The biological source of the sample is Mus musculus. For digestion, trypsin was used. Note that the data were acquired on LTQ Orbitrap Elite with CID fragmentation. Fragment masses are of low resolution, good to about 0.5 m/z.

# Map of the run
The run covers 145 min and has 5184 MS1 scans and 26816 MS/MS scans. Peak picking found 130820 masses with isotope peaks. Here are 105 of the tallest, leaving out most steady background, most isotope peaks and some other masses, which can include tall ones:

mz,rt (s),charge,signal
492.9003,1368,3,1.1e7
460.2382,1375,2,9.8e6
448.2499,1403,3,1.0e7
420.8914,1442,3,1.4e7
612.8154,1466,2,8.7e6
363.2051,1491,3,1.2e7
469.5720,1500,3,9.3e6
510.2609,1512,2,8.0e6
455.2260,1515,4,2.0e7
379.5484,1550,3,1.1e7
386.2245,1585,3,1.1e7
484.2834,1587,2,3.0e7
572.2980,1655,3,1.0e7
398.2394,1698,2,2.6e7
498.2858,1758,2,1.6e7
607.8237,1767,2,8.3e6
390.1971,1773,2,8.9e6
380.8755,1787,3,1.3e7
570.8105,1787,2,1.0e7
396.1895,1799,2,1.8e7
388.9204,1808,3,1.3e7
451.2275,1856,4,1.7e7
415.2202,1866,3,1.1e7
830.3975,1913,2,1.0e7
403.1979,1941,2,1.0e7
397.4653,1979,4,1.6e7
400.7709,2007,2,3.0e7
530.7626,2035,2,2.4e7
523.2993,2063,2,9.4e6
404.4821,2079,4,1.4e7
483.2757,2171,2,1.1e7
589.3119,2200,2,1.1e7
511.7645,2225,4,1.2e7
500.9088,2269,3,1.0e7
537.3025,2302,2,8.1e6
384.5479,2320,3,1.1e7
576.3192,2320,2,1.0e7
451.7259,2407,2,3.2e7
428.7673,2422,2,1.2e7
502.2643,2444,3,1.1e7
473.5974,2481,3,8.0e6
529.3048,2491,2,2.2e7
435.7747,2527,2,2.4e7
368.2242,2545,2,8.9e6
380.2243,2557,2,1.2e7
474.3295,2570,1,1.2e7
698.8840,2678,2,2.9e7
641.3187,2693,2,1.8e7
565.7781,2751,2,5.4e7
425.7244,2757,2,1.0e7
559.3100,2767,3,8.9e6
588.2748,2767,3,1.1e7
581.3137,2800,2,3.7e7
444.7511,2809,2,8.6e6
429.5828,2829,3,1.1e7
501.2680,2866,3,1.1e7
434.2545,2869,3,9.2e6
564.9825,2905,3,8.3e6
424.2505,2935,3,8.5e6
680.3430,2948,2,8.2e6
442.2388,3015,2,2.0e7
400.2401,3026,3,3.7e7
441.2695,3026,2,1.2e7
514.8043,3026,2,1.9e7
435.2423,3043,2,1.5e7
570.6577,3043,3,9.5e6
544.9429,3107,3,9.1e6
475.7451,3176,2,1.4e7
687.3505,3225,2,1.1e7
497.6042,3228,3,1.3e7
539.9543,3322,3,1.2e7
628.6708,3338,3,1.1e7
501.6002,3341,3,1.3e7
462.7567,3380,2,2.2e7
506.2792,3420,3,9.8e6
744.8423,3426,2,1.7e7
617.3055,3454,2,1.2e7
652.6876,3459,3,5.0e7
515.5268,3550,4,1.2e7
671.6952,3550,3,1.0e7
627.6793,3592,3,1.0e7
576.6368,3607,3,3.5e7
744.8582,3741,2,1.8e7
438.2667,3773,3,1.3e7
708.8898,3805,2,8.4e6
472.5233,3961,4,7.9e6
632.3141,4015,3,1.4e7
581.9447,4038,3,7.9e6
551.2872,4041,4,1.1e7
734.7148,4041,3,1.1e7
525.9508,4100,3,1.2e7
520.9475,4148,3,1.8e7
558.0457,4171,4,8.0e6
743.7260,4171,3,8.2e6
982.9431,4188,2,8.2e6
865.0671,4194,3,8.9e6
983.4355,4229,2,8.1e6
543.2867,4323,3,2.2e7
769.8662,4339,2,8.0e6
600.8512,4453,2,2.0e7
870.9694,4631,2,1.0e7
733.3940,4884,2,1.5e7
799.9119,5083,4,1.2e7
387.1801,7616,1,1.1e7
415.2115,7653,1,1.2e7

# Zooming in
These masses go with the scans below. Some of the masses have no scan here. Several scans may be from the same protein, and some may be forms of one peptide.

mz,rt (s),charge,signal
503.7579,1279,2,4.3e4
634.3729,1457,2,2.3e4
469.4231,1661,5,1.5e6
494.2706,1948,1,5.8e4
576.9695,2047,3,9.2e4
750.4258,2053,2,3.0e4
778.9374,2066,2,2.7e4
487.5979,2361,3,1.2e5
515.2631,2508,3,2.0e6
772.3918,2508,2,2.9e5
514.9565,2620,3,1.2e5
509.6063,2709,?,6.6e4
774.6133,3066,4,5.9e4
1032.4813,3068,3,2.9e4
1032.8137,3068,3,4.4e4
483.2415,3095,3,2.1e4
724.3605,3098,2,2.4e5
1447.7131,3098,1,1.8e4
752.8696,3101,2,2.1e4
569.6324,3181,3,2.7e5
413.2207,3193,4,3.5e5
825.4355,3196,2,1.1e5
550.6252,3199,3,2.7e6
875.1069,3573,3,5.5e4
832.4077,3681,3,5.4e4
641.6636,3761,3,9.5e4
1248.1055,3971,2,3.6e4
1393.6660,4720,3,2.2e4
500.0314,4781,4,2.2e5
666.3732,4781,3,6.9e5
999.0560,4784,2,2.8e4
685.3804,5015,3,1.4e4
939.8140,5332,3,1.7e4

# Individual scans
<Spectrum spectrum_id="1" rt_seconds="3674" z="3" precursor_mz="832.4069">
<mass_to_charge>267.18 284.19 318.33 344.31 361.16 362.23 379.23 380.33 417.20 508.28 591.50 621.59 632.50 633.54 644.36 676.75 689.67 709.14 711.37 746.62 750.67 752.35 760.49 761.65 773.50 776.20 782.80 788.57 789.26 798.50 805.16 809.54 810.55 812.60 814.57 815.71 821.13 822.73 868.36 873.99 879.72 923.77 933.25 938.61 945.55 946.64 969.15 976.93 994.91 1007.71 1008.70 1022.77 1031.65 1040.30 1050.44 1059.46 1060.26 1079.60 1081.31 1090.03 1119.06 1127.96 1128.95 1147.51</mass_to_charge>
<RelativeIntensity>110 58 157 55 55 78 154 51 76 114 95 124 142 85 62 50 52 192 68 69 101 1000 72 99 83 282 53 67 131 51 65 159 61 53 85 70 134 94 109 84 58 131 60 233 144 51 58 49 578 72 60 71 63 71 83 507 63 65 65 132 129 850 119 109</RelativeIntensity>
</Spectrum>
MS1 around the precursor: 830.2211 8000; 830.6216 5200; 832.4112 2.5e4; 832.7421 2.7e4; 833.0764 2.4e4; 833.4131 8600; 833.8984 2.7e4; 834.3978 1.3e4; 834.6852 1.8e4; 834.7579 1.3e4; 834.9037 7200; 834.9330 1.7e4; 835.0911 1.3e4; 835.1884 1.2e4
Fragment ions: none made
Candidates, best first: no reliable match

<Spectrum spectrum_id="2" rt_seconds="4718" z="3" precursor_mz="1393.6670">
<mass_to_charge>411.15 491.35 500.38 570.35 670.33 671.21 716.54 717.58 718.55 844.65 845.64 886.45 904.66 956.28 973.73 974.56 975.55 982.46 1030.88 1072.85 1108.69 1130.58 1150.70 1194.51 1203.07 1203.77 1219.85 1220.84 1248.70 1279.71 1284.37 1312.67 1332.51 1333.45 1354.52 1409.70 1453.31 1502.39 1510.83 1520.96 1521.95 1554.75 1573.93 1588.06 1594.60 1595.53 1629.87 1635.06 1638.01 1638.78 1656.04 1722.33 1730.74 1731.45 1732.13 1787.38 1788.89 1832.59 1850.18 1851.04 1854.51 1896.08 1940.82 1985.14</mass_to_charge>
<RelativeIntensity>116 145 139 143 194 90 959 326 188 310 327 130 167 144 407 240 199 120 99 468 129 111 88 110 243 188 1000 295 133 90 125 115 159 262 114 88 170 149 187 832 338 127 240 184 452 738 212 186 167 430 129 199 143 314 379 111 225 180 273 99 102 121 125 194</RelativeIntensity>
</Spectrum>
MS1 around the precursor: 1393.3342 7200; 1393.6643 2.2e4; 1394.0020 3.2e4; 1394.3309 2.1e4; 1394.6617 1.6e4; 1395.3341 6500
Fragment ions: 1219.85 is y(11)+; 716.54 is y(7)+; 1520.96 is y(14)+; 1072.85 is y(10)+; 1594.60 is y(30)++; 973.73 is y(9)+; 1732.13 is b(32)++; 1521.95 is y(14)+ M+1; 717.58 is y(7)+ M+1; 844.65 is y(8)+; 1220.84 is y(11)+ M+1; 1203.07 is y(22)++; 974.56 is y(9)+ M+1; 1453.31 is y(26)++; 1638.01 is y(31)++; 904.66 is b(8)+; 491.35 is y(5)+; 500.38 is b(4)-H2O+; 886.45 is b(8)-H2O+; 1108.69 is b(21)++; 982.46 is y(18)++ or y(27)-H2O+++; 1787.38 is y(34)++
Candidates, best first:
* DSEWSLGESPAGGEEQDKQNANSQLSTLFVEKPQTGSVK at M+1, low
* DSEWSLGESPAGGEEQDKQNAN[Deamidated]SQLSTLFVEKPQTGSVK, very low
* DSEWSLGESPAGGEEQDKQNANSQ[Deamidated]LSTLFVEKPQTGSVK, very low
* DSEWSLGESPAGGEEQDKQN[Deamidated]ANSQLSTLFVEKPQTGSVK, very low
From: a variant or close relative of Myosin-binding protein C, slow-type (Mybpc1, A0A571BEN1), if the peptide is right

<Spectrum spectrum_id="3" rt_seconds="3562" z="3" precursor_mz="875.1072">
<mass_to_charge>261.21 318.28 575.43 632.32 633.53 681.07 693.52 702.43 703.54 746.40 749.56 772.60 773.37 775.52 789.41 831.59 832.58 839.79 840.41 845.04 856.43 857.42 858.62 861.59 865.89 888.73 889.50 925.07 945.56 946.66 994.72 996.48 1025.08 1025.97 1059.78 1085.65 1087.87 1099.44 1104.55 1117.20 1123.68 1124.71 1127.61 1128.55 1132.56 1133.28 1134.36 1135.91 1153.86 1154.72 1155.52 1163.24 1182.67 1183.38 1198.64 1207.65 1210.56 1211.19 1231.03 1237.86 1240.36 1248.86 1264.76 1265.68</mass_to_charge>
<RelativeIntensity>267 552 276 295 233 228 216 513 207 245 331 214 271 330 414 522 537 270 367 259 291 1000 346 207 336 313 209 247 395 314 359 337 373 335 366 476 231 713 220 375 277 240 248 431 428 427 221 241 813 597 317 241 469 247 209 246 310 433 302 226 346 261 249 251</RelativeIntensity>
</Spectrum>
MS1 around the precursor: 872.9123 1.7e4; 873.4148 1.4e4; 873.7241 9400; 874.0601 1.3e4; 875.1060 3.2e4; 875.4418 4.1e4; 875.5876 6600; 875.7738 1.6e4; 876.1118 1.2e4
Fragment ions: 1153.86 is b(20)++; 318.28 is y(2)+; 832.58 is y(7)+; 945.56 is y(8)+; 994.72 is y(17)++; 996.48 is b(17)++; 749.56 is b(6)+; 1210.56 is b(21)++; 632.32 is y(5)+; 773.37 is y(13)++ or b(13)-H2O++; 839.79 is b(14)++; 1127.61 is y(19)++; 1207.65 is b(10)+; 861.59 is b(7)-NH3+
Candidates, best first:
* KIQHELEEAEERADIAESQVNK[Carbamidomethyl], very low
* KIQHELEEAEERADIAE[Carbamidomethyl]SQVNK, very low
Same sequence; the site is what is uncertain.
From: Myosin-2 (Myh2, G3UW82) (or a close relative), if the peptide is right

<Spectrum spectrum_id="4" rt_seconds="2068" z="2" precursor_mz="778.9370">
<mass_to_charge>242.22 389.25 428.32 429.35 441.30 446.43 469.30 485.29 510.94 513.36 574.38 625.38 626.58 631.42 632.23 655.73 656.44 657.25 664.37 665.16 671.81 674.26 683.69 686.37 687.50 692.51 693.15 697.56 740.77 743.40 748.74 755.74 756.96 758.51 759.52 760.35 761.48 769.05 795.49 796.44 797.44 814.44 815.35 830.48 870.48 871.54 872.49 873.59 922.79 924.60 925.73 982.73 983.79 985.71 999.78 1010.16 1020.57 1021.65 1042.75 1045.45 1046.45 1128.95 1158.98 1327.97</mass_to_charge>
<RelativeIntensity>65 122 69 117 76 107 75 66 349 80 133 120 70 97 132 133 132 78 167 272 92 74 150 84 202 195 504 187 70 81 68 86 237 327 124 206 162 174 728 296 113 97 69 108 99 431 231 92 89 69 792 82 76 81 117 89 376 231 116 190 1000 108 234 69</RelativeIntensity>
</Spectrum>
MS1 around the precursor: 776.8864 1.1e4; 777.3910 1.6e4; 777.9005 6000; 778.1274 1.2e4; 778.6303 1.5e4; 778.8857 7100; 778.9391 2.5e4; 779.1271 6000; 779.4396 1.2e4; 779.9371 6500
Fragment ions: 871.54 is y(8)+; 758.51 is y(7)+; 665.16 is y(12)++; 872.49 is y(8)+ M+1; 687.50 is y(6)+; 574.38 is y(5)+; 759.52 is y(7)+ M+1; 389.25 is y(3)+; 429.35 is b(4)+ or y(4)-NH3+; 999.78 is y(9)+; 446.43 is y(4)+; 870.48 is b(8)+; 686.37 is b(6)+; 428.32 is y(4)-H2O+
Candidates, best first:
* LDEAEQLALKGGK[Carbamidomethyl]K, very low
* LDEAEQIALKGGK[Carbamidomethyl]K, very low
* LDEAEQLALK[Carbamidomethyl]GGKK, very low
From: Myosin-2 (Myh2, G3UW82) (or a close relative), if the peptide is right

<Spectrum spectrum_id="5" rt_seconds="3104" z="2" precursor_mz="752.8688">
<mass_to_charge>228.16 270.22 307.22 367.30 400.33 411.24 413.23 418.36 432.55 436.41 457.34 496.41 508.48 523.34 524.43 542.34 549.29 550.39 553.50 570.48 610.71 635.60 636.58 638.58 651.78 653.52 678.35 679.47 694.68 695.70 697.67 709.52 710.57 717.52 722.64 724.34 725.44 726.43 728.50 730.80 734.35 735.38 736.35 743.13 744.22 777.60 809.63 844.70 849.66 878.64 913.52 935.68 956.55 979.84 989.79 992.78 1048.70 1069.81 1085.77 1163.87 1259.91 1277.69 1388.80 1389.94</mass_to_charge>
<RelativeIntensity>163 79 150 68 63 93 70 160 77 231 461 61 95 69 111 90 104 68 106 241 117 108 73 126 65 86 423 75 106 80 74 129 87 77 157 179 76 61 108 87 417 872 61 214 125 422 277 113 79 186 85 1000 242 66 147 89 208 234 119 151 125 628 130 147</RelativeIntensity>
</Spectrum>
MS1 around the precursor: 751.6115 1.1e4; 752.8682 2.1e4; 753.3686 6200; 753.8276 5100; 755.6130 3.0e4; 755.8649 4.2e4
Fragment ions: 935.68 is y(8)+; 1277.69 is y(11)+; 457.34 is b(4)+; 678.35 is y(5)+; 777.60 is y(6)+; 809.63 is b(8)-H2O+; 956.55 is b(9)+; 570.48 is b(5)+; 1069.81 is b(10)+; 436.41 is y(3)+; 1048.70 is y(9)+; 878.64 is y(7)+; 228.16 is b(2)+; 418.36 is y(3)-H2O+; 1163.87 is y(10)+; 307.22 is y(2)+; 728.50 is b(7)+; 553.50 is b(5)-NH3+; 549.29 is y(4)+; 542.34 is a(5)+; 679.47 is y(5)+ M+1
Candidates, best first:
* [Carbamidomethyl]-AVNDLGTVEIEC[Carbamidomethyl]K, low
From: Myosin-binding protein C, slow-type (Mybpc1, A0A571BEN1), if the peptide is right

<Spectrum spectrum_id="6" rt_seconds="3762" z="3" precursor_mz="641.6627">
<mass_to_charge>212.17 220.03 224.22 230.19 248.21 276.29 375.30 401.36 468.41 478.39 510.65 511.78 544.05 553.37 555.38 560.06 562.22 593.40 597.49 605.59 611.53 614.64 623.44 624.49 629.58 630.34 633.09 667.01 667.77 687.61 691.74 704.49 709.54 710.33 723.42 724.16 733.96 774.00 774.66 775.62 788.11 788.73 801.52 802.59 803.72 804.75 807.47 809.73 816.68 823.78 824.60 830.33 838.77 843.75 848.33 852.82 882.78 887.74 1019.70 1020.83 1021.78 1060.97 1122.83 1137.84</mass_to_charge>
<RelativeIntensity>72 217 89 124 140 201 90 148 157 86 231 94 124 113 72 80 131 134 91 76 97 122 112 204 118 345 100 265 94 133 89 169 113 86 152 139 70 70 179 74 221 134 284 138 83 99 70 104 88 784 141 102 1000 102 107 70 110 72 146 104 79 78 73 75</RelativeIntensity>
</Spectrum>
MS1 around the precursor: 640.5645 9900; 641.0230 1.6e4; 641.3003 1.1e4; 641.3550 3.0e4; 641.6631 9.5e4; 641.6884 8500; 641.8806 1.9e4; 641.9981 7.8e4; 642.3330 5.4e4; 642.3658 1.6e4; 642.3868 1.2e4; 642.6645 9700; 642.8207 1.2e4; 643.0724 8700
Fragment ions: 838.77 is y(14)++ or b(14)++; 801.52 is y(7)+; 667.01 is y(11)++; 788.11 is y(13)++; 704.49 is y(6)+; 723.42 is y(12)++; 401.36 is y(7)++; 248.21 is y(2)+ or b(2)+; 802.59 is y(7)+ M+1; 593.40 is y(10)++; 562.22 is b(9)++; 544.05 is y(9)++; 230.19 is y(2)-H2O+ or b(2)-H2O+; 478.39 is b(4)+; 1122.83 is b(9)+
Candidates, best first:
* C[Carbamidomethyl]STELFVREPPIM[Oxidation]VTK, high
From: Myosin-binding protein C, slow-type (Mybpc1, A0A571BEN1)

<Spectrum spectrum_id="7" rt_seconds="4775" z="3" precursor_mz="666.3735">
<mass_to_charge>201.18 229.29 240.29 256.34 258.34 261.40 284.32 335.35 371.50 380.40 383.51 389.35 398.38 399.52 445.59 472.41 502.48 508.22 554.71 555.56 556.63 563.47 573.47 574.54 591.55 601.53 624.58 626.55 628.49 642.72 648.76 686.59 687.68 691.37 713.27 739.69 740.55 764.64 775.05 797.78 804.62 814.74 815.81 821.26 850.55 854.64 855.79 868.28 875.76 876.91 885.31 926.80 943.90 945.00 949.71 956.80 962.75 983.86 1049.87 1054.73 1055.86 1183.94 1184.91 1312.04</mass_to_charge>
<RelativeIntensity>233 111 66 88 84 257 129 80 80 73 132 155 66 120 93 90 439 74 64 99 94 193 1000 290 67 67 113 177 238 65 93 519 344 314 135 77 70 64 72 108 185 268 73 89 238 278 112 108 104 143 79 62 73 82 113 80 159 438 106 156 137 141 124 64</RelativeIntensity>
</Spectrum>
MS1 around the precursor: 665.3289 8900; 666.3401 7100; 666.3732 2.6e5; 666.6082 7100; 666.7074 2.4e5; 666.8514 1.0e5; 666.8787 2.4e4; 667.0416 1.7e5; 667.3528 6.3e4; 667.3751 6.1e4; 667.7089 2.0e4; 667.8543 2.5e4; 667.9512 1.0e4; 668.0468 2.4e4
Fragment ions: 573.47 is y(6)+; 686.59 is y(7)+; 502.48 is y(5)+; 983.86 is b(8)+; 574.54 is y(6)+ M+1; 854.64 is b(7)+; 814.74 is y(8)+; 261.40 is y(3)+; 628.49 is y(17)+++; 201.18 is a(2)+; 626.55 is b(5)+; 1054.73 is b(9)+; 389.35 is y(4)+; 1183.94 is b(10)+; 713.27 is b(12)++; 1184.91 is b(10)+ M+1; 855.79 is b(7)+ M+1; 229.29 is b(2)+; 555.56 is y(6)-H2O+; 472.41 is y(9)++; 821.26 is y(15)++; 885.31 is y(16)++; 739.69 is b(6)+; 508.22 is y(10)++; 943.90 is y(9)+; 815.81 is y(8)+ M+1; 764.64 is y(14)++; 1312.04 is b(11)+
Candidates, best first:
* DLQLRLDEAEQLALKGGK, high
From: Myosin-2 (Myh2, G3UW82)

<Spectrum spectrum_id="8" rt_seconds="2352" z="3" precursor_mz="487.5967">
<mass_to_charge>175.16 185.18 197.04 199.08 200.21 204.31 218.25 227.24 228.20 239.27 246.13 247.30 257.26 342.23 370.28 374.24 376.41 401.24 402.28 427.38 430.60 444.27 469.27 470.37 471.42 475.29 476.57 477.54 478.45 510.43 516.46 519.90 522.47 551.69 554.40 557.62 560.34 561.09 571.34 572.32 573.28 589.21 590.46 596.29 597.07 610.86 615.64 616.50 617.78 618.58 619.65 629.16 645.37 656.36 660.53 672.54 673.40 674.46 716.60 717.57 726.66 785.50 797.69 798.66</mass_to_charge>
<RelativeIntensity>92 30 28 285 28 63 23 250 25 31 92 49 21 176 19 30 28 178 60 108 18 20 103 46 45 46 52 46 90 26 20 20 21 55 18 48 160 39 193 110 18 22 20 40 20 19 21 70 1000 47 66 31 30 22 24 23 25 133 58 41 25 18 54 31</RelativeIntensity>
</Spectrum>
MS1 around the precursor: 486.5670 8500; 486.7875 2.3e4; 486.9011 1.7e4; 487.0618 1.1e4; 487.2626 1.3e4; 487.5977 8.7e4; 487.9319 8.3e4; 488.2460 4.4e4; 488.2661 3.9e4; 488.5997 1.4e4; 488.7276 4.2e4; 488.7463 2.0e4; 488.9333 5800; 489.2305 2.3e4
Fragment ions: 617.78 is y(11)++; 199.08 is a(2)+; 227.24 is b(2)+; 401.24 is b(7)++; 342.23 is b(3)+; 560.34 is y(10)++; 674.46 is y(12)++; 204.31 is y(2)+; 510.43 is b(5)+; 673.40 is b(6)+; 660.53 is y(6)+
Candidates, best first:
* ILDPAYQVDK[Carbamidomethyl]GGK, low
* ILDPAYQVD[Carbamidomethyl]KGGK, very low
* ILDPAYQVDKGGK[Carbamidomethyl], very low
Same sequence; the site is what is uncertain.
From: Myosin-binding protein C, slow-type (Mybpc1, A0A571BEN1), if the peptide is right

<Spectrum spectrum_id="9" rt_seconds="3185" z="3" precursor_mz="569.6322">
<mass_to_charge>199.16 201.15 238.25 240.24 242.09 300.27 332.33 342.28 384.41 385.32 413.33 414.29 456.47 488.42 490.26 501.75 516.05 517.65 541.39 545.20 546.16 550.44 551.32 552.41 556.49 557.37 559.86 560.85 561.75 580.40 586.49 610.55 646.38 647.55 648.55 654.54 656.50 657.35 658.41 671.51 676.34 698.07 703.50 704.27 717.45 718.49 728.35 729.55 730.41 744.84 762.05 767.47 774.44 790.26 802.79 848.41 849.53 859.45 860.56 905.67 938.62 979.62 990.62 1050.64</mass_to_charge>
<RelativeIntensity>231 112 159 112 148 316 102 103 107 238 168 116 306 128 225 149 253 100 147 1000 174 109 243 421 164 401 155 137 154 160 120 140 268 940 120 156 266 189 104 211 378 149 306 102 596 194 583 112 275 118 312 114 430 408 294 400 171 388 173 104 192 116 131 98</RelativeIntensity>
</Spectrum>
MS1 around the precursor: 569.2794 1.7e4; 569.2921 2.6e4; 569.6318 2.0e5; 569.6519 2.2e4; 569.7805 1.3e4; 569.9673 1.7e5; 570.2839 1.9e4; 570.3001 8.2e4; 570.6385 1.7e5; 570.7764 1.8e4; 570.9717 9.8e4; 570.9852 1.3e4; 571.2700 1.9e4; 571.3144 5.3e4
Fragment ions: 647.55 is y(11)++; 717.45 is y(6)+; 728.35 is b(7)+; 790.26 is y(14)++; 848.41 is y(7)+; 859.45 is b(8)+; 646.38 is y(5)+; 490.26 is y(8)++; 718.49 is y(6)+ M+1; 860.56 is b(8)+ M+1; 849.53 is y(7)+ M+1; 561.75 is y(10)++; 698.07 is y(12)++; 990.62 is b(9)+; 979.62 is y(8)+; 1050.64 is y(9)+
Candidates, best first:
* KAITD[Carbamidomethyl]AAMMAEELKK, fairly high
From: Myosin-2 (Myh2, G3UW82) (or a close relative)

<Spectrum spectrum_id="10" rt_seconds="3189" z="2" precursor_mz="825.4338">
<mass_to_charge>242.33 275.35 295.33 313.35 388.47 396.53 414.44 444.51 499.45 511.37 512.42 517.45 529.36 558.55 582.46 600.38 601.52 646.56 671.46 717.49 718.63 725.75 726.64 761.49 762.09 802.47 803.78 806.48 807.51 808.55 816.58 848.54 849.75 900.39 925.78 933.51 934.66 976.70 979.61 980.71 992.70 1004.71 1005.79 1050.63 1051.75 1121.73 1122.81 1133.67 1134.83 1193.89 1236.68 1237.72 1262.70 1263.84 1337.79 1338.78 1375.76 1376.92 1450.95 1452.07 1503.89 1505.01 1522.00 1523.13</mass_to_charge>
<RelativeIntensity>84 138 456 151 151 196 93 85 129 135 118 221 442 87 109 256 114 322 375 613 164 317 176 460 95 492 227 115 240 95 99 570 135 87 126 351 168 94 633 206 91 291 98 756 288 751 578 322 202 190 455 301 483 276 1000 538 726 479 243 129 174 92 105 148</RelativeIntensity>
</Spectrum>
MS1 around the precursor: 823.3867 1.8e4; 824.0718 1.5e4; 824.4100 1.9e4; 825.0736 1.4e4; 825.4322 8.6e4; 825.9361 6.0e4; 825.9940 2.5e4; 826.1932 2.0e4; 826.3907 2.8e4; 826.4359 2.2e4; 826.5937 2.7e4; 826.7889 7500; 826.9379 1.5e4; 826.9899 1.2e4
Against scan 9, the neutral mass is about 57.02 Da lighter. The peaks in common include that scan's y(5)+, y(6)+, y(7)+, y(8)+ and y(9)+. Shifted by that mass, divided by the ion's charge: scan 9's b(7)+ to 671.46, b(8)+ to 802.47, b(9)+ to 933.51, y(14)++ to 761.49.
Fragment ions: 1337.79 is y(12)+; 1050.63 is y(9)+; 1121.73 is y(10)+; 1375.76 is b(13)+; 979.61 is y(8)+; 717.49 is y(6)+; 1122.81 is y(10)+ M+1; 848.54 is y(7)+; 1338.78 is y(12)+ M+1; 802.47 is b(8)+; 1262.70 is b(12)+; 1376.92 is b(13)+ M+1; 761.49 is y(14)++; 295.33 is b(3)-H2O+; 1236.68 is y(11)+; 529.36 is b(5)+; 671.46 is b(7)+; 933.51 is b(9)+; 646.56 is y(5)+; 1133.67 is b(11)+; 1237.72 is y(11)+ M+1; 1004.71 is b(10)+; 1051.75 is y(9)+ M+1; 1263.84 is b(12)+ M+1; 600.38 is b(6)+; 1450.95 is y(13)+; 517.45 is y(4)+; 980.71 is y(8)+ M+1; 1134.83 is b(11)+ M+1; 1503.89 is b(14)+; 934.66 is b(9)+ M+1; 718.63 is y(6)+ M+1; 313.35 is b(3)+; 388.47 is y(3)+; 275.35 is y(2)+; 511.37 is b(5)-H2O+; 1452.07 is y(13)+ M+1; 499.45 is y(4)-H2O+; 601.52 is b(6)+ M+1; 582.46 is b(6)-H2O+; 1522.00 is y(14)+; 816.58 is precursor-H2O++; 1005.79 is b(10)+ M+1; 414.44 is b(4)+; 1505.01 is b(14)+ M+1
Candidates, best first:
* KAITDAAMMAEELKK, high
From: Myosin-2 (Myh2, G3UW82) (or a close relative)

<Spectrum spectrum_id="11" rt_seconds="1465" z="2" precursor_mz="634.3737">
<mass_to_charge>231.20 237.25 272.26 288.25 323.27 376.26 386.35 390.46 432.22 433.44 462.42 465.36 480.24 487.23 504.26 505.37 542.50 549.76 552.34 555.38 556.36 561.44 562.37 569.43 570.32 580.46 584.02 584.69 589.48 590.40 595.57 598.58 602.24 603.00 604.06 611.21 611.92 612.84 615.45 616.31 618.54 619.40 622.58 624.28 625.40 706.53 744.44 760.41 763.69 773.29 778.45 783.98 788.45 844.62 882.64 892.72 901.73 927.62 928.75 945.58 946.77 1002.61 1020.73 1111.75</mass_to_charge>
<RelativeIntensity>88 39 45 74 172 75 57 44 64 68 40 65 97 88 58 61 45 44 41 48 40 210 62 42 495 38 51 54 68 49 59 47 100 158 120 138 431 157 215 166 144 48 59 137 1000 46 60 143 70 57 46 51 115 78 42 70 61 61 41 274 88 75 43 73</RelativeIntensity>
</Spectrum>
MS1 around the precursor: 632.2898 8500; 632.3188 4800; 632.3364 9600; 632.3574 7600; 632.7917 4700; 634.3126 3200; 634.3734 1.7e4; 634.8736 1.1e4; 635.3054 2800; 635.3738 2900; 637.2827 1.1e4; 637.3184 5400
Fragment ions: 625.40 is precursor-H2O++; 570.32 is y(10)++; 945.58 is y(9)+; 561.44 is b(10)++ or y(10)-H2O++; 323.27 is b(2)+; 618.54 is y(6)+; 946.77 is y(9)+ M+1; 231.20 is y(2)-NH3+; 487.23 is y(5)-H2O+; 844.62 is y(8)+; 1002.61 is b(9)-H2O+; 376.26 is y(4)+; 763.69 is b(6)+; 892.72 is b(7)+; 505.37 is y(5)+; 927.62 is y(9)-H2O+; 619.40 is y(6)+ M+1; 1020.73 is b(9)+; 928.75 is y(9)-H2O+ M+1
Candidates, best first:
* KH[Carbamidomethyl]TLIIEGATK, medium
From: Myosin-binding protein C, slow-type (Mybpc1, A0A571BEN1), if the peptide is right

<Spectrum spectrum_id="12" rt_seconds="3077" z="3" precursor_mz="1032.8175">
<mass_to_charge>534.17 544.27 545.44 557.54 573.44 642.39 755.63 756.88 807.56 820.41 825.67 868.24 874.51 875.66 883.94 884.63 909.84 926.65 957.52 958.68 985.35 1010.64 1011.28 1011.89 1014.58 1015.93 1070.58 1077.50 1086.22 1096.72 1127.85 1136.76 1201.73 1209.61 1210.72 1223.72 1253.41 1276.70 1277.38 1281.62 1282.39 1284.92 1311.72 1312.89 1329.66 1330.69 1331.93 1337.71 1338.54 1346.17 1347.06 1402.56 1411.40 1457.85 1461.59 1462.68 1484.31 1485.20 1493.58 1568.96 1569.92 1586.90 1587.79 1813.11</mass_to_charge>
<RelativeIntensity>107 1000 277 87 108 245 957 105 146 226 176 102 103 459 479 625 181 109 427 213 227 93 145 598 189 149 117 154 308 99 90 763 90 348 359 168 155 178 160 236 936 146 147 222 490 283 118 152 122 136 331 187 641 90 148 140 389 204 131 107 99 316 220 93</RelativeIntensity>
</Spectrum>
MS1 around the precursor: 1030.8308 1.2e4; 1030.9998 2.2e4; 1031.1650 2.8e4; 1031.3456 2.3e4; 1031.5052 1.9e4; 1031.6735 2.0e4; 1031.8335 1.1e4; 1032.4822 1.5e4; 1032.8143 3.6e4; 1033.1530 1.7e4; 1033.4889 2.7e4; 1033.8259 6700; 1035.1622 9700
Fragment ions: 544.27 is y(5)+; 755.63 is y(15)++; 1329.66 is b(12)+; 883.94 is y(17)++; 957.52 is y(10)+; 1484.31 is y(28)++; 1209.61 is y(23)++; 1586.90 is b(14)+; 1330.69 is b(12)+ M+1; 545.44 is y(5)+ M+1; 642.39 is y(6)-NH3+ or y(13)++; 1281.62 is y(25)++; 985.35 is y(19)++; 820.41 is y(16)++; 1587.79 is b(14)+ M+1; 958.68 is y(10)+ M+1; 1276.70 is b(24)++; 1253.41 is y(24)++; 1461.59 is b(28)++; 1311.72 is b(12)-H2O+; 1346.17 is y(26)++; 926.65 is b(8)+ or b(17)-H2O++; 573.44 is b(5)-H2O+; 534.17 is b(4)+; 1457.85 is b(13)+; 557.54 is y(11)++
Candidates, best first:
* KFEEGSFTNSSDQEPEGLRPSGGDVQAAR at M+1, low
* KFEEGSFTNSSDQ[Deamidated]EPEGLRPSGGDVQAAR, very low
* KFEEGSFTN[Deamidated]SSDQEPEGLRPSGGDVQAAR, very low
From: Xin actin-binding repeat-containing protein 1 (Xirp1, O70373), if the peptide is right

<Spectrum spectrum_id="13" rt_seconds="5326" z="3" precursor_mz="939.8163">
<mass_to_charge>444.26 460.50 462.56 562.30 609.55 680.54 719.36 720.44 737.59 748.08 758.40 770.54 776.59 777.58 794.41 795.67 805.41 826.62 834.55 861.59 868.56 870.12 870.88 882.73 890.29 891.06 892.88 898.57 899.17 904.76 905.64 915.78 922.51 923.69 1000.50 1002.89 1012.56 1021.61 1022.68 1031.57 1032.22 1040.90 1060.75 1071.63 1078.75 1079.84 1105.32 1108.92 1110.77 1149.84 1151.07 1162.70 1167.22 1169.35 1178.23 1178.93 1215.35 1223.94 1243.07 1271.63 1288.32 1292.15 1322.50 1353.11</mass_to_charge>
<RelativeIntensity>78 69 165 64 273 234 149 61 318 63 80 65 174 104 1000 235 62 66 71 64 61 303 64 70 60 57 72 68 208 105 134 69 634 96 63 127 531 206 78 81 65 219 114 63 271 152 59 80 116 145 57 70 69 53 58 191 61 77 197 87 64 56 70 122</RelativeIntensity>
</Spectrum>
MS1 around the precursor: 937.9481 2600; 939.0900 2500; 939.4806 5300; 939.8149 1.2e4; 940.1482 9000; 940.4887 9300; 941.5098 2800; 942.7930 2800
Fragment ions: 794.41 is y(8)+; 922.51 is y(9)+; 737.59 is y(7)+; 870.12 is b(15)++; 609.55 is y(5)+; 1078.75 is y(11)+; 680.54 is y(6)+; 1040.90 is b(19)++; 1021.61 is y(10)+; 1243.07 is b(23)++; 776.59 is y(8)-H2O+; 462.56 is y(4)+; 1079.84 is y(11)+ M+1; 1149.84 is y(12)+; 905.64 is y(9)-NH3+; 1110.77 is b(9)+; 904.76 is y(9)-H2O+; 777.58 is y(8)-H2O+ M+1; 923.69 is y(9)+ M+1; 1271.63 is b(24)++; 1022.68 is y(10)+ M+1; 1223.94 is b(10)+; 1178.23 is b(22)++
Candidates, best first:
* LMPLLRQEELESVEAGVQGGAFEGTR at M+1, fairly high
From: EH domain-containing protein 2 (Ehd2, Q8BH64)

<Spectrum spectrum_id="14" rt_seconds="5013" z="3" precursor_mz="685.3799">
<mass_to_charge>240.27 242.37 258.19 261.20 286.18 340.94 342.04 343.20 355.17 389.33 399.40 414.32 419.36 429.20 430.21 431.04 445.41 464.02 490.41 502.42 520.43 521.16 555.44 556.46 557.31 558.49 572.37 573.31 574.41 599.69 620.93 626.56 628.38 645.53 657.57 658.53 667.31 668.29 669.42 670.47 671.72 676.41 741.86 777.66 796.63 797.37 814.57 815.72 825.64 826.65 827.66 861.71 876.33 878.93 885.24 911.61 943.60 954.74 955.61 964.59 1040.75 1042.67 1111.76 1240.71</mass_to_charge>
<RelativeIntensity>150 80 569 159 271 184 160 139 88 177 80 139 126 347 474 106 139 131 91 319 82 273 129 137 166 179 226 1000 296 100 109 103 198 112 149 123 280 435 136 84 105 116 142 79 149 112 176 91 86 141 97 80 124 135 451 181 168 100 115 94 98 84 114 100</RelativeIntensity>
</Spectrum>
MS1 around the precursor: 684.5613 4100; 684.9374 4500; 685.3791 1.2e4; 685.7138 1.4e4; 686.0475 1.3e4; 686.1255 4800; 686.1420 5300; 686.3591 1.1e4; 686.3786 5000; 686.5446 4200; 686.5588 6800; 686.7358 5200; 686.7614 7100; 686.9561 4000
Against scan 7, this peptide measures about 57.02 Da heavier. Recurring here: scan 7's y(3)+, y(4)+, y(5)+, y(6)+, y(8)+, y(9)+, y(16)++ and y(17)+++. Shifted by that mass: that scan's b(2)+ to 286.18, b(7)+ to 911.61, b(9)+ to 1111.76, b(10)+ to 1240.71.
Fragment ions: 573.31 is y(6)+; 258.19 is a(2)+; 885.24 is y(16)++; 502.42 is y(5)+; 574.41 is y(6)+ M+1; 286.18 is b(2)+; 572.37 is y(11)++; 628.38 is y(17)+++; 911.61 is b(7)+; 389.33 is y(4)+; 814.57 is y(8)+; 943.60 is y(9)+; 261.20 is y(3)+; 796.63 is b(6)+ or y(8)-H2O+; 414.32 is b(3)+; 555.44 is y(6)-H2O+; 1111.76 is b(9)+; 620.93 is b(10)++ or y(12)-H2O++; 954.74 is b(17)++; 1240.71 is b(10)+; 815.72 is y(8)+ M+1
Candidates, best first:
* [Carbamidomethyl]-DLQLRLDEAEQLALKGGK, medium
* D[Carbamidomethyl]LQLRLDEAEQLALKGGK, very low
Same sequence; the site is what is uncertain.
From: Myosin-2 (Myh2, G3UW82), if the peptide is right

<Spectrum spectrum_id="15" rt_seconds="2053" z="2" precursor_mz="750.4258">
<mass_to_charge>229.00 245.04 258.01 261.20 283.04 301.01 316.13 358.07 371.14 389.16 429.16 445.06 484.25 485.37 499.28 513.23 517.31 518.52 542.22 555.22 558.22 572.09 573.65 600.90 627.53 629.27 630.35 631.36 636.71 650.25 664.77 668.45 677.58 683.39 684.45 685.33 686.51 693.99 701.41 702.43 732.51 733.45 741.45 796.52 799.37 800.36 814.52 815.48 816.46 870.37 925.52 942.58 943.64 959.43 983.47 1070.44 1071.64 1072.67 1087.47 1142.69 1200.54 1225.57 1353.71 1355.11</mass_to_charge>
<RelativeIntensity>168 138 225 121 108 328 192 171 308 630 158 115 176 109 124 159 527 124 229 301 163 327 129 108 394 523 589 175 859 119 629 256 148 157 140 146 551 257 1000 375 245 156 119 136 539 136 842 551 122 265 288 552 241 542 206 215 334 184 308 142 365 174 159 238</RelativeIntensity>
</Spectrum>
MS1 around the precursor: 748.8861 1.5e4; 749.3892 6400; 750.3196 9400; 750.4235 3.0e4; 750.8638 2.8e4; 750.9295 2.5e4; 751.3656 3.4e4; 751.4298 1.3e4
Fragment ions: 701.41 is y(7)+; 636.71 is y(12)++; 814.52 is y(8)+; 389.16 is y(4)+; 630.35 is y(6)+; 942.58 is y(9)+; 815.48 is y(8)+ M+1; 799.37 is b(7)+; 517.31 is y(5)+; 702.43 is y(7)+ M+1; 1071.64 is y(10)+; 572.09 is y(11)++; 371.14 is y(4)-H2O+; 925.52 is y(9)-NH3+; 870.37 is b(8)+; 693.99 is y(13)++; 943.64 is y(9)+ M+1; 983.47 is b(9)+; 1072.67 is y(10)+ M+1; 631.36 is y(6)+ M+1; 1225.57 is b(12)+; 358.07 is b(3)+; 229.00 is b(2)+; 558.22 is b(5)+; 1353.71 is b(13)+; 429.16 is b(4)+; 683.39 is y(7)-H2O+; 677.58 is b(13)++; 1142.69 is y(11)+; 796.52 is y(8)-H2O+; 800.36 is b(7)+ M+1; 499.28 is y(5)-H2O+; 741.45 is precursor-H2O++
Candidates, best first:
* LDEAEQLALKGGKK, low
* LDEAEQIALKGGKK, low
I/L variants: identical fragment masses.
From: Myosin-2 (Myh2, G3UW82) (or a close relative)

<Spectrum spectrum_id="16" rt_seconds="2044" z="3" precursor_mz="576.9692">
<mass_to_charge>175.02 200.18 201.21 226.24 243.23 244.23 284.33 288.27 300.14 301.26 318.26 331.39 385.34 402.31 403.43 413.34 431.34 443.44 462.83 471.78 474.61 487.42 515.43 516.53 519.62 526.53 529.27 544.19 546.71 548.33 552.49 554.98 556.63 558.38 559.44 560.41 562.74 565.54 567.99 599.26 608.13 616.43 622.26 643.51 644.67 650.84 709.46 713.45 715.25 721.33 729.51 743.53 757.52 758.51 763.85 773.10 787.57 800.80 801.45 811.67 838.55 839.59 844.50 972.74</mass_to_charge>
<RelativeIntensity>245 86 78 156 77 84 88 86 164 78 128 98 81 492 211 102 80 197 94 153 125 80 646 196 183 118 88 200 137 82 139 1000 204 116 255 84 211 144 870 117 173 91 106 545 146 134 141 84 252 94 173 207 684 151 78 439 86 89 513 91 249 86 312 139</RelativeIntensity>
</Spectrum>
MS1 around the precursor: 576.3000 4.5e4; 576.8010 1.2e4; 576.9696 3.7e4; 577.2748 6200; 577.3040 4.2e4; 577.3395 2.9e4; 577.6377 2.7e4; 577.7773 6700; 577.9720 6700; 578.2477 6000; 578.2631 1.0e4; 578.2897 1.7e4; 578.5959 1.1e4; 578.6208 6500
Fragment ions: 757.52 is y(6)+; 515.43 is y(4)+; 643.51 is y(5)+; 402.31 is y(3)+; 559.44 is b(5)+; 715.25 is y(11)++; 743.53 is y(12)++; 516.53 is y(4)+ M+1; 608.13 is b(10)++; 226.24 is b(2)-H2O+; 471.78 is y(7)++; 758.51 is y(6)+ M+1; 644.67 is y(5)+ M+1; 288.27 is y(2)+; 244.23 is b(2)+; 560.41 is b(5)+ M+1; 301.26 is b(3)+
Candidates, best first:
* KDGEEIDK[Carbamidomethyl]NQINIR, very low
* KDGE[Carbamidomethyl]EIDKNQINIR, very low
* KDGEE[Carbamidomethyl]IDKNQINIR, very low
* KDGEEID[Carbamidomethyl]KNQINIR, very low
Same sequence; the site is what is uncertain.
From: Myosin-binding protein C, slow-type (Mybpc1, A0A571BEN1), if the peptide is right

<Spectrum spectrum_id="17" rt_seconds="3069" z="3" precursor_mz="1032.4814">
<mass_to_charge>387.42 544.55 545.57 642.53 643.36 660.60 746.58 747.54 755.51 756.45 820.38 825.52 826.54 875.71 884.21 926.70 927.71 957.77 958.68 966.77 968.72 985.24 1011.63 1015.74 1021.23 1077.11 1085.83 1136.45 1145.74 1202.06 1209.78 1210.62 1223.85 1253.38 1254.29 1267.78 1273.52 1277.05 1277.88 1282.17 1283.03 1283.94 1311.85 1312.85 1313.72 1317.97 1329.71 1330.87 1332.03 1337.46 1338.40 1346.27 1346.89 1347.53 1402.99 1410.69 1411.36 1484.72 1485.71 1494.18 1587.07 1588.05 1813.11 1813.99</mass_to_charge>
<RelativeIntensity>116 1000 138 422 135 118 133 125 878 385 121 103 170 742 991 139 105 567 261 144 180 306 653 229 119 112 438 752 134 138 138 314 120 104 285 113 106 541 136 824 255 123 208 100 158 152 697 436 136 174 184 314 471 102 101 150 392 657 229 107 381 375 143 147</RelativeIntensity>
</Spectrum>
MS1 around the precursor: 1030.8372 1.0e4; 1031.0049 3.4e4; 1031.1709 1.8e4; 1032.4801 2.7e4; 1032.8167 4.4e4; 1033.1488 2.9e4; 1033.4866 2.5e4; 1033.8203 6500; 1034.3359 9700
Fragment ions: 544.55 is y(5)+; 884.21 is y(17)++; 755.51 is y(15)++; 1136.45 is y(22)++; 1329.71 is b(12)+; 957.77 is y(10)+; 1277.05 is b(24)++; 1085.83 is y(21)++; 1330.87 is b(12)+ M+1; 642.53 is y(13)++ or y(6)-NH3+; 1587.07 is b(14)+; 1588.05 is b(14)+ M+1; 1346.27 is y(26)++; 985.24 is y(19)++; 958.68 is y(10)+ M+1; 1311.85 is b(12)-H2O+; 1337.46 is y(26)-H2O++; 1410.69 is y(27)++; 1813.99 is b(16)+ M+1; 1813.11 is b(16)+; 926.70 is b(8)+; 1209.78 is y(23)++ or y(12)-NH3+; 545.57 is y(5)+ M+1; 820.38 is y(16)++; 660.60 is b(6)-H2O+; 387.42 is b(3)-H2O+ or y(8)++; 1267.78 is b(24)-H2O++; 927.71 is b(8)+ M+1; 1253.38 is y(24)++; 825.52 is b(7)+; 1312.85 is b(12)-H2O+ M+1
Candidates, best first:
* KFEEGSFTNSSDQEPEGLRPSGGDVQAAR, high
From: Xin actin-binding repeat-containing protein 1 (Xirp1, O70373)

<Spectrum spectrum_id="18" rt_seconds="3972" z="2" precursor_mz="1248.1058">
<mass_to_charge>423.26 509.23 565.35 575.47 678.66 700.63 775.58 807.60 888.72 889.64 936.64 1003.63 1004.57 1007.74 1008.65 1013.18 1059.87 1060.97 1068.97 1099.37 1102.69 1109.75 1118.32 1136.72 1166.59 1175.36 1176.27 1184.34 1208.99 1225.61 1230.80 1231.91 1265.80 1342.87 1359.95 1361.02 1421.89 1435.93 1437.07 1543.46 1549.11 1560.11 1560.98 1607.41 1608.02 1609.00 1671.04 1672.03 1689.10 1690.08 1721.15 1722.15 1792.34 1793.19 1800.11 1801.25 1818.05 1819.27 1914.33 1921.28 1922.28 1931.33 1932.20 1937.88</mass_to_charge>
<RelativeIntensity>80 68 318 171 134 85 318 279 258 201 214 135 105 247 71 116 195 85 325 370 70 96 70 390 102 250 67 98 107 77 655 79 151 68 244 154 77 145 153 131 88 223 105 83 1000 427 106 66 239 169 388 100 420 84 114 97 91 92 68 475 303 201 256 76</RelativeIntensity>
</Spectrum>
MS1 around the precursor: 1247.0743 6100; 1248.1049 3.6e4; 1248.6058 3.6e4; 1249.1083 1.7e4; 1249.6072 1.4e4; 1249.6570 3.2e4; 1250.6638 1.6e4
Fragment ions: 1608.02 is b(13)+; 1230.80 is y(11)+; 1921.28 is b(16)+; 1609.00 is b(13)+ M+1; 1792.34 is b(15)+; 1136.72 is b(9)+; 1721.15 is b(14)+; 1099.37 is y(19)++; 1068.97 is b(18)++; 775.58 is y(7)+; 565.35 is b(4)+; 1922.28 is b(16)+ M+1; 807.60 is b(6)+; 888.72 is y(8)+; 1932.20 is y(17)+ M+1; 1175.36 is b(20)++; 1007.74 is b(8)+; 1359.95 is y(12)+; 1689.10 is y(15)+; 1560.11 is y(14)+; 936.64 is b(7)+; 1931.33 is y(17)+; 575.47 is y(5)+; 1690.08 is y(15)+ M+1; 1361.02 is y(12)+ M+1; 1265.80 is b(10)+; 1003.63 is y(9)+; 678.66 is b(5)+; 1800.11 is y(16)-H2O+; 1671.04 is y(15)-H2O+; 1560.98 is y(14)+ M+1; 1004.57 is y(9)+ M+1; 1722.15 is b(14)+ M+1; 1801.25 is y(16)-H2O+ M+1; 1818.05 is y(16)+; 1793.19 is b(15)+ M+1; 1231.91 is y(11)+ M+1; 1421.89 is b(11)+; 1008.65 is b(8)+ M+1; 1118.32 is b(19)++; 1342.87 is y(12)-NH3+; 1914.33 is y(17)-NH3+
Candidates, best first:
* [Carbamidomethyl]-IQHELEEAEERADIAESQVNK, very low
* [Carbamidomethyl]-LQHELEEAEERADIAESQVNK, very low
I/L variants: identical fragment masses.
From: Myosin-2 (Myh2, G3UW82) (or a close relative), if the peptide is right

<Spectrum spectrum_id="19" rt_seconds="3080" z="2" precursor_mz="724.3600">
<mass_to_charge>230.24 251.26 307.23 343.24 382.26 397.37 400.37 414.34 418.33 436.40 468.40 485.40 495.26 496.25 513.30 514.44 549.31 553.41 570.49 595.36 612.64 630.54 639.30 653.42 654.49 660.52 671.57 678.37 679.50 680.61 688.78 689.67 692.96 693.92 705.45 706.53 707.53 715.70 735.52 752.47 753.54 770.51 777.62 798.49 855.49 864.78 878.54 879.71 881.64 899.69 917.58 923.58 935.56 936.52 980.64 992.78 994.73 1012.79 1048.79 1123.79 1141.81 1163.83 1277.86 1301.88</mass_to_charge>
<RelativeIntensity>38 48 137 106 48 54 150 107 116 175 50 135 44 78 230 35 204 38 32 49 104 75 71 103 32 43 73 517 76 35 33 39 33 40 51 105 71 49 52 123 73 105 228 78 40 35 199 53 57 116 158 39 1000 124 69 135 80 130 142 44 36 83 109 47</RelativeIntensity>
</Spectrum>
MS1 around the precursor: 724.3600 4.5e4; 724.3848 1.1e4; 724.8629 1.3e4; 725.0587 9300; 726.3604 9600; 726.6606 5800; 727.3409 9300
Fragment ions: 935.56 is y(8)+; 678.37 is y(5)+; 513.30 is b(5)+; 777.62 is y(6)+; 549.31 is y(4)+; 878.54 is y(7)+; 436.40 is y(3)+; 917.58 is y(8)-H2O+; 400.37 is b(4)+; 1048.79 is y(9)+; 307.23 is y(2)+; 485.40 is a(5)+; 1012.79 is b(10)+; 936.52 is y(8)+ M+1; 752.47 is b(8)-H2O+; 899.69 is b(9)+; 418.33 is y(3)-H2O+; 1277.86 is y(11)+; 770.51 is b(8)+; 653.42 is b(7)-H2O+; 1163.83 is y(10)+; 994.73 is b(10)-H2O+; 496.25 is b(5)-NH3+; 679.50 is y(5)+ M+1; 671.57 is b(7)+; 881.64 is b(9)-H2O+; 879.71 is y(7)+ M+1; 468.40 is y(8)++; 715.70 is precursor-H2O++; 382.26 is b(4)-H2O+; 1301.88 is b(12)+; 1123.79 is b(11)-H2O+; 495.26 is b(5)-H2O+; 660.52 is y(5)-H2O+; 553.41 is b(6)-NH3+; 1141.81 is b(11)+; 514.44 is b(5)+ M+1; 570.49 is b(6)+
Candidates, best first:
* AVNDLGTVEIEC[Carbamidomethyl]K, high
From: Myosin-binding protein C, slow-type (Mybpc1, A0A571BEN1)

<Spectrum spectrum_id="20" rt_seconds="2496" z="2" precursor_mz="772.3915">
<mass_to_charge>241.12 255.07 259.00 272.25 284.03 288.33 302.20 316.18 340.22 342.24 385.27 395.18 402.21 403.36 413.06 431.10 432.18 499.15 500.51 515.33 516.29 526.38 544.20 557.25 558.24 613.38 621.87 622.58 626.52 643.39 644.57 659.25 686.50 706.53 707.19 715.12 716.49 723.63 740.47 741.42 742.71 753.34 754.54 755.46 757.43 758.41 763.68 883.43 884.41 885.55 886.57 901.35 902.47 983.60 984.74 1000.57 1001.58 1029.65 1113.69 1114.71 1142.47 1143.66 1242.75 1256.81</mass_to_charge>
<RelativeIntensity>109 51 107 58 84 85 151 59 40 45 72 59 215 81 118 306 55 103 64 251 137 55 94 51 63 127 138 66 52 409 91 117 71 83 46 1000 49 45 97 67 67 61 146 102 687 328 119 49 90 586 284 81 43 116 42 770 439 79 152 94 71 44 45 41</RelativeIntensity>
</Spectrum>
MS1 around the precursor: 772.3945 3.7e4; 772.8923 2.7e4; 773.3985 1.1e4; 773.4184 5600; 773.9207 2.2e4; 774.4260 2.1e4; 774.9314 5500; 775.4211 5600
Fragment ions: 715.12 is y(12)++; 1000.57 is y(8)+; 757.43 is y(6)+; 885.55 is y(7)+; 1001.58 is y(8)+ M+1; 643.39 is y(5)+; 758.41 is y(6)+ M+1; 431.10 is b(4)+; 886.57 is y(7)+ M+1; 515.33 is y(4)+; 402.21 is y(3)+; 1113.69 is y(9)+; 302.20 is b(3)+; 621.87 is y(10)++; 763.68 is precursor-H2O++; 413.06 is b(4)-H2O+; 659.25 is b(6)+; 983.60 is y(8)-NH3+; 740.47 is y(6)-NH3+; 544.20 is b(5)+; 1114.71 is y(9)+ M+1; 644.57 is y(5)+ M+1; 884.41 is b(8)-NH3+; 288.33 is y(2)+; 284.03 is b(3)-H2O+; 901.35 is b(8)+; 403.36 is y(3)+ M+1; 385.27 is y(3)-NH3+; 686.50 is y(11)++; 1142.47 is b(10)+; 432.18 is b(4)+ M+1; 557.25 is y(9)++; 883.43 is b(8)-H2O+; 1242.75 is y(10)+; 1143.66 is b(10)+ M+1; 902.47 is b(8)+ M+1; 984.74 is y(8)-NH3+ M+1
Candidates, best first:
* DGEEIDKNQINIR, high
From: Myosin-binding protein C, slow-type (Mybpc1, A0A571BEN1)

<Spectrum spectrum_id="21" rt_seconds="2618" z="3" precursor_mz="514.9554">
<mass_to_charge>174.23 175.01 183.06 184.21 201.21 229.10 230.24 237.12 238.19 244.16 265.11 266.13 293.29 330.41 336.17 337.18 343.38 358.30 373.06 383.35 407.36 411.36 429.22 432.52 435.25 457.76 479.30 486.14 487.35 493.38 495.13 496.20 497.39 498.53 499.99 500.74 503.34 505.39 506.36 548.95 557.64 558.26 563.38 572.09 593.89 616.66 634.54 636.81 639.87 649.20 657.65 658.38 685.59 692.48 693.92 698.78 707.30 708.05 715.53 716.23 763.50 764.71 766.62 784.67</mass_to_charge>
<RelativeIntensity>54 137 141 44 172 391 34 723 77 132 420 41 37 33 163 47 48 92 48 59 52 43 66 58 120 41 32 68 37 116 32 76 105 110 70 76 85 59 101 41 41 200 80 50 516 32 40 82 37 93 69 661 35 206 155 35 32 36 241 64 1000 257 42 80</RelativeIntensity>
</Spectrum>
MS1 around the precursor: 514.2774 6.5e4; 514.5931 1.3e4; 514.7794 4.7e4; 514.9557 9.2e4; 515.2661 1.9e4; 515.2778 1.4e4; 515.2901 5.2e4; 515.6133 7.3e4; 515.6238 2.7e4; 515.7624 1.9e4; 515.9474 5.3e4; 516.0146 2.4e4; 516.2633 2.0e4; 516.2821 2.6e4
Fragment ions: 229.10 is b(2)+; 715.53 is y(13)++; 558.26 is b(5)+; 201.21 is a(2)+; 493.38 is y(9)++; 358.30 is b(3)+ or y(3)-NH3+
Candidates, best first:
* LDEAEQLALKGGK[Carbamyl]K, low
* LDEAEQLALK[Carbamyl]GGKK, very low
* LDEAEQIALK[Carbamyl]GGKK, very low
From: Myosin-2 (Myh2, G3UW82) (or a close relative)

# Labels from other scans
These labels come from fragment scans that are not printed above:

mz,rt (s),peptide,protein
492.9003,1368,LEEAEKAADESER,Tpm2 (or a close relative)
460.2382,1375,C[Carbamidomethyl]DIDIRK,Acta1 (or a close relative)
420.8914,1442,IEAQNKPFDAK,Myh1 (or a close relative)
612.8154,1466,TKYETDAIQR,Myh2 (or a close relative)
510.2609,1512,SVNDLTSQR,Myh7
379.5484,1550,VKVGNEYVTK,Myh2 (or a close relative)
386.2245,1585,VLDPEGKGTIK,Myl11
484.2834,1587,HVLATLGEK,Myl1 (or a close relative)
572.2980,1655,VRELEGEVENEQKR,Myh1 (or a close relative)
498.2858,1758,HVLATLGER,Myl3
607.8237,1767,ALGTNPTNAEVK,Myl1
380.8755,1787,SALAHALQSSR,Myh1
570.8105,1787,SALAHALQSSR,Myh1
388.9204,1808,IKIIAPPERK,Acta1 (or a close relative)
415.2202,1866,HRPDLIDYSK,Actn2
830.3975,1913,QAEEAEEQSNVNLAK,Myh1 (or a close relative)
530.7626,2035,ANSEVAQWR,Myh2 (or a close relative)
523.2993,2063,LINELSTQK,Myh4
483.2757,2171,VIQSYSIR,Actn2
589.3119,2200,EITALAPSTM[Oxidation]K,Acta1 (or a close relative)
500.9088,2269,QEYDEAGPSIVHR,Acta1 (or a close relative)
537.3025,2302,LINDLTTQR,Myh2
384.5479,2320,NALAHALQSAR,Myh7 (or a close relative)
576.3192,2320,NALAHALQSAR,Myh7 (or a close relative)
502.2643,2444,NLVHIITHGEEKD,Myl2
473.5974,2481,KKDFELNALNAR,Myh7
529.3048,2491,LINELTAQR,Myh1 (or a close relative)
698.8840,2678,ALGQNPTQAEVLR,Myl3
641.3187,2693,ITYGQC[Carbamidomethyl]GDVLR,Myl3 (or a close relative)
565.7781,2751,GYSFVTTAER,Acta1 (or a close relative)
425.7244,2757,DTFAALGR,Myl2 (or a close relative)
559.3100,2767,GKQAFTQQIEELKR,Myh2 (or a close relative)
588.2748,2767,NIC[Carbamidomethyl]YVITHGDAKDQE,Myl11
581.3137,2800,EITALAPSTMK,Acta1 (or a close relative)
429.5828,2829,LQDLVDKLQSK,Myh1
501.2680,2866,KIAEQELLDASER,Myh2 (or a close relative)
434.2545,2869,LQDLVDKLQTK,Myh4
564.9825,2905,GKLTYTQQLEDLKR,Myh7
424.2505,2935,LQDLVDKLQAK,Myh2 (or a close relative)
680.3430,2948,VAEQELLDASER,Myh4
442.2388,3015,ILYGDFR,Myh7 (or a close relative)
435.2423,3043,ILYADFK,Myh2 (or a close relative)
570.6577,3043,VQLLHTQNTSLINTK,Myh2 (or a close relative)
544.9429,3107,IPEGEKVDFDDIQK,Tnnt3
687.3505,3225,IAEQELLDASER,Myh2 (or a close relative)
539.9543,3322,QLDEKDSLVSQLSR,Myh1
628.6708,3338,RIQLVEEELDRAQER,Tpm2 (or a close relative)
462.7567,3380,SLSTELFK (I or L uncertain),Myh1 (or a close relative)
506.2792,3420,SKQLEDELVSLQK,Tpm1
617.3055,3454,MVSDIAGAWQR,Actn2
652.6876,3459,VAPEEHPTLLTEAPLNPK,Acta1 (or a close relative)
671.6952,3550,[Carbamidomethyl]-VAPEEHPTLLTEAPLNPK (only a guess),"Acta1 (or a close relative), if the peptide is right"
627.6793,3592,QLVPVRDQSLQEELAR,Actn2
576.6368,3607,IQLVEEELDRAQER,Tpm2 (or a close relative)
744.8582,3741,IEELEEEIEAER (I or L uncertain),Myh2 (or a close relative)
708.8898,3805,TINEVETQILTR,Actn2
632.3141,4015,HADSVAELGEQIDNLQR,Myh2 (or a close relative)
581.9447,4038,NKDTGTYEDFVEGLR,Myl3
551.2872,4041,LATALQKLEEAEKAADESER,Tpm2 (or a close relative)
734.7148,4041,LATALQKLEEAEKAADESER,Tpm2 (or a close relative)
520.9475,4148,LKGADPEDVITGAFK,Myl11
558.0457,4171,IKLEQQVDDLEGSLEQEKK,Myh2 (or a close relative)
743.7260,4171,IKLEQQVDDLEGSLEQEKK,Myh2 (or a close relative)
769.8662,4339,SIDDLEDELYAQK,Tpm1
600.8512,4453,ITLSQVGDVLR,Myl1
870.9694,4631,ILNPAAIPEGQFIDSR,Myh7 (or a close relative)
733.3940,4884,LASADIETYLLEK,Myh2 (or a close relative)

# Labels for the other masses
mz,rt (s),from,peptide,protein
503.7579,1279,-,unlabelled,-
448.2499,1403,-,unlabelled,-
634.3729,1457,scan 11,KH[Carbamidomethyl]TLIIEGATK (uncertain),"Mybpc1, if the peptide is right"
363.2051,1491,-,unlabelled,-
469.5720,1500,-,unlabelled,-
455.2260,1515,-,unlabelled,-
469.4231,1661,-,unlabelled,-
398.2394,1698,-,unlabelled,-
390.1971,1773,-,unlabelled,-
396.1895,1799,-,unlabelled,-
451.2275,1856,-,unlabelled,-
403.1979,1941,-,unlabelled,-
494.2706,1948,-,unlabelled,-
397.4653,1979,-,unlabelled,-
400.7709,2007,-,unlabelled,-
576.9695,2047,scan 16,KDGEEIDK[Carbamidomethyl]NQINIR (only a guess),"Mybpc1, if the peptide is right"
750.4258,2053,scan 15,LDEAEQLALKGGKK (I or L uncertain),Myh2 (or a close relative)
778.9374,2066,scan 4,LDEAEQLALKGGK[Carbamidomethyl]K (only a guess),"Myh2 (or a close relative), if the peptide is right"
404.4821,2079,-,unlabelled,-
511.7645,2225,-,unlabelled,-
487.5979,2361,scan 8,ILDPAYQVDK[Carbamidomethyl]GGK (only a guess),"Mybpc1, if the peptide is right"
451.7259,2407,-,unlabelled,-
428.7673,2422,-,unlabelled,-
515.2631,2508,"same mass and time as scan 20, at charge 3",DGEEIDKNQINIR,Mybpc1
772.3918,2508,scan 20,DGEEIDKNQINIR,Mybpc1
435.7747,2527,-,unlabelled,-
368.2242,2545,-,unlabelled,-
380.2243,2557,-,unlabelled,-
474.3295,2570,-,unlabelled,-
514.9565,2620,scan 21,LDEAEQLALKGGK[Carbamyl]K (site uncertain),Myh2 (or a close relative)
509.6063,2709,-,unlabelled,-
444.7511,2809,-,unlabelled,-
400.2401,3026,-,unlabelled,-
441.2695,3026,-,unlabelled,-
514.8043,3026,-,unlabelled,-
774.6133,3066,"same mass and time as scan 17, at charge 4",KFEEGSFTNSSDQEPEGLRPSGGDVQAAR,Xirp1
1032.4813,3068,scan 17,KFEEGSFTNSSDQEPEGLRPSGGDVQAAR,Xirp1
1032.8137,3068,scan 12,KFEEGSFTNSSDQEPEGLRPSGGDVQAAR at M+1 (uncertain),"Xirp1, if the peptide is right"
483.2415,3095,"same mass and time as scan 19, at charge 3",AVNDLGTVEIEC[Carbamidomethyl]K,Mybpc1
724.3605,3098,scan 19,AVNDLGTVEIEC[Carbamidomethyl]K,Mybpc1
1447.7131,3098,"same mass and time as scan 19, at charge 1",AVNDLGTVEIEC[Carbamidomethyl]K,Mybpc1
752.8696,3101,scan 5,[Carbamidomethyl]-AVNDLGTVEIEC[Carbamidomethyl]K (uncertain),"Mybpc1, if the peptide is right"
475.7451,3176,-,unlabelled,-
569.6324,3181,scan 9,KAITD[Carbamidomethyl]AAMMAEELKK,Myh2 (or a close relative)
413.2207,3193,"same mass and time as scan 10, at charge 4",KAITDAAMMAEELKK,Myh2 (or a close relative)
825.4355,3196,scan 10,KAITDAAMMAEELKK,Myh2 (or a close relative)
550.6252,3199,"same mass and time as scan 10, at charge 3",KAITDAAMMAEELKK,Myh2 (or a close relative)
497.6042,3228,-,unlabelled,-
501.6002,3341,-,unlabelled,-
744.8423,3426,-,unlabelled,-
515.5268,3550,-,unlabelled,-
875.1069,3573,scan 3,KIQHELEEAEERADIAESQVNK[Carbamidomethyl] (only a guess),"Myh2 (or a close relative), if the peptide is right"
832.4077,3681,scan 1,unlabelled,-
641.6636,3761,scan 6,C[Carbamidomethyl]STELFVREPPIM[Oxidation]VTK,Mybpc1
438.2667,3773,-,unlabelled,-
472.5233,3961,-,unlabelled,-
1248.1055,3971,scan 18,[Carbamidomethyl]-IQHELEEAEERADIAESQVNK (only a guess),"Myh2 (or a close relative), if the peptide is right"
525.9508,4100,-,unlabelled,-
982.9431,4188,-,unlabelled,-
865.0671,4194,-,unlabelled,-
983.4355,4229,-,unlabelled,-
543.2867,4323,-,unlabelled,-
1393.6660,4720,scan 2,DSEWSLGESPAGGEEQDKQNANSQLSTLFVEKPQTGSVK at M+1 (only a guess),"a variant or close relative of Mybpc1, if the peptide is right"
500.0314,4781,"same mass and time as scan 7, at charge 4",DLQLRLDEAEQLALKGGK,Myh2
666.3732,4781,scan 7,DLQLRLDEAEQLALKGGK,Myh2
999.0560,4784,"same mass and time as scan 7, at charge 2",DLQLRLDEAEQLALKGGK,Myh2
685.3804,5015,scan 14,[Carbamidomethyl]-DLQLRLDEAEQLALKGGK (uncertain),"Myh2, if the peptide is right"
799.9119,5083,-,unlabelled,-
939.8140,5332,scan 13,LMPLLRQEELESVEAGVQGGAFEGTR at M+1,Ehd2
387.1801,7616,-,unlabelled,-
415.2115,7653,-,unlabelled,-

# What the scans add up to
- Scans 6, 19 and 20: 3 peptides of Myosin-binding protein C, slow-type (Mybpc1, A0A571BEN1). These scans cover residues 318-333, 845-857 and 1090-1102 of its 1139 residues. Scans 2, 5, 8, 11 and 16 may belong here too.
- Scans 7, 9, 10, 15 and 21: 3 peptides of Myosin-2 (Myh2, G3UW82). These scans cover residues 1764-1778 and 1799-1817 of its 1942 residues. 2 of the peptides could also come from a close relative. Scans 3, 4, 14 and 18 may belong here too.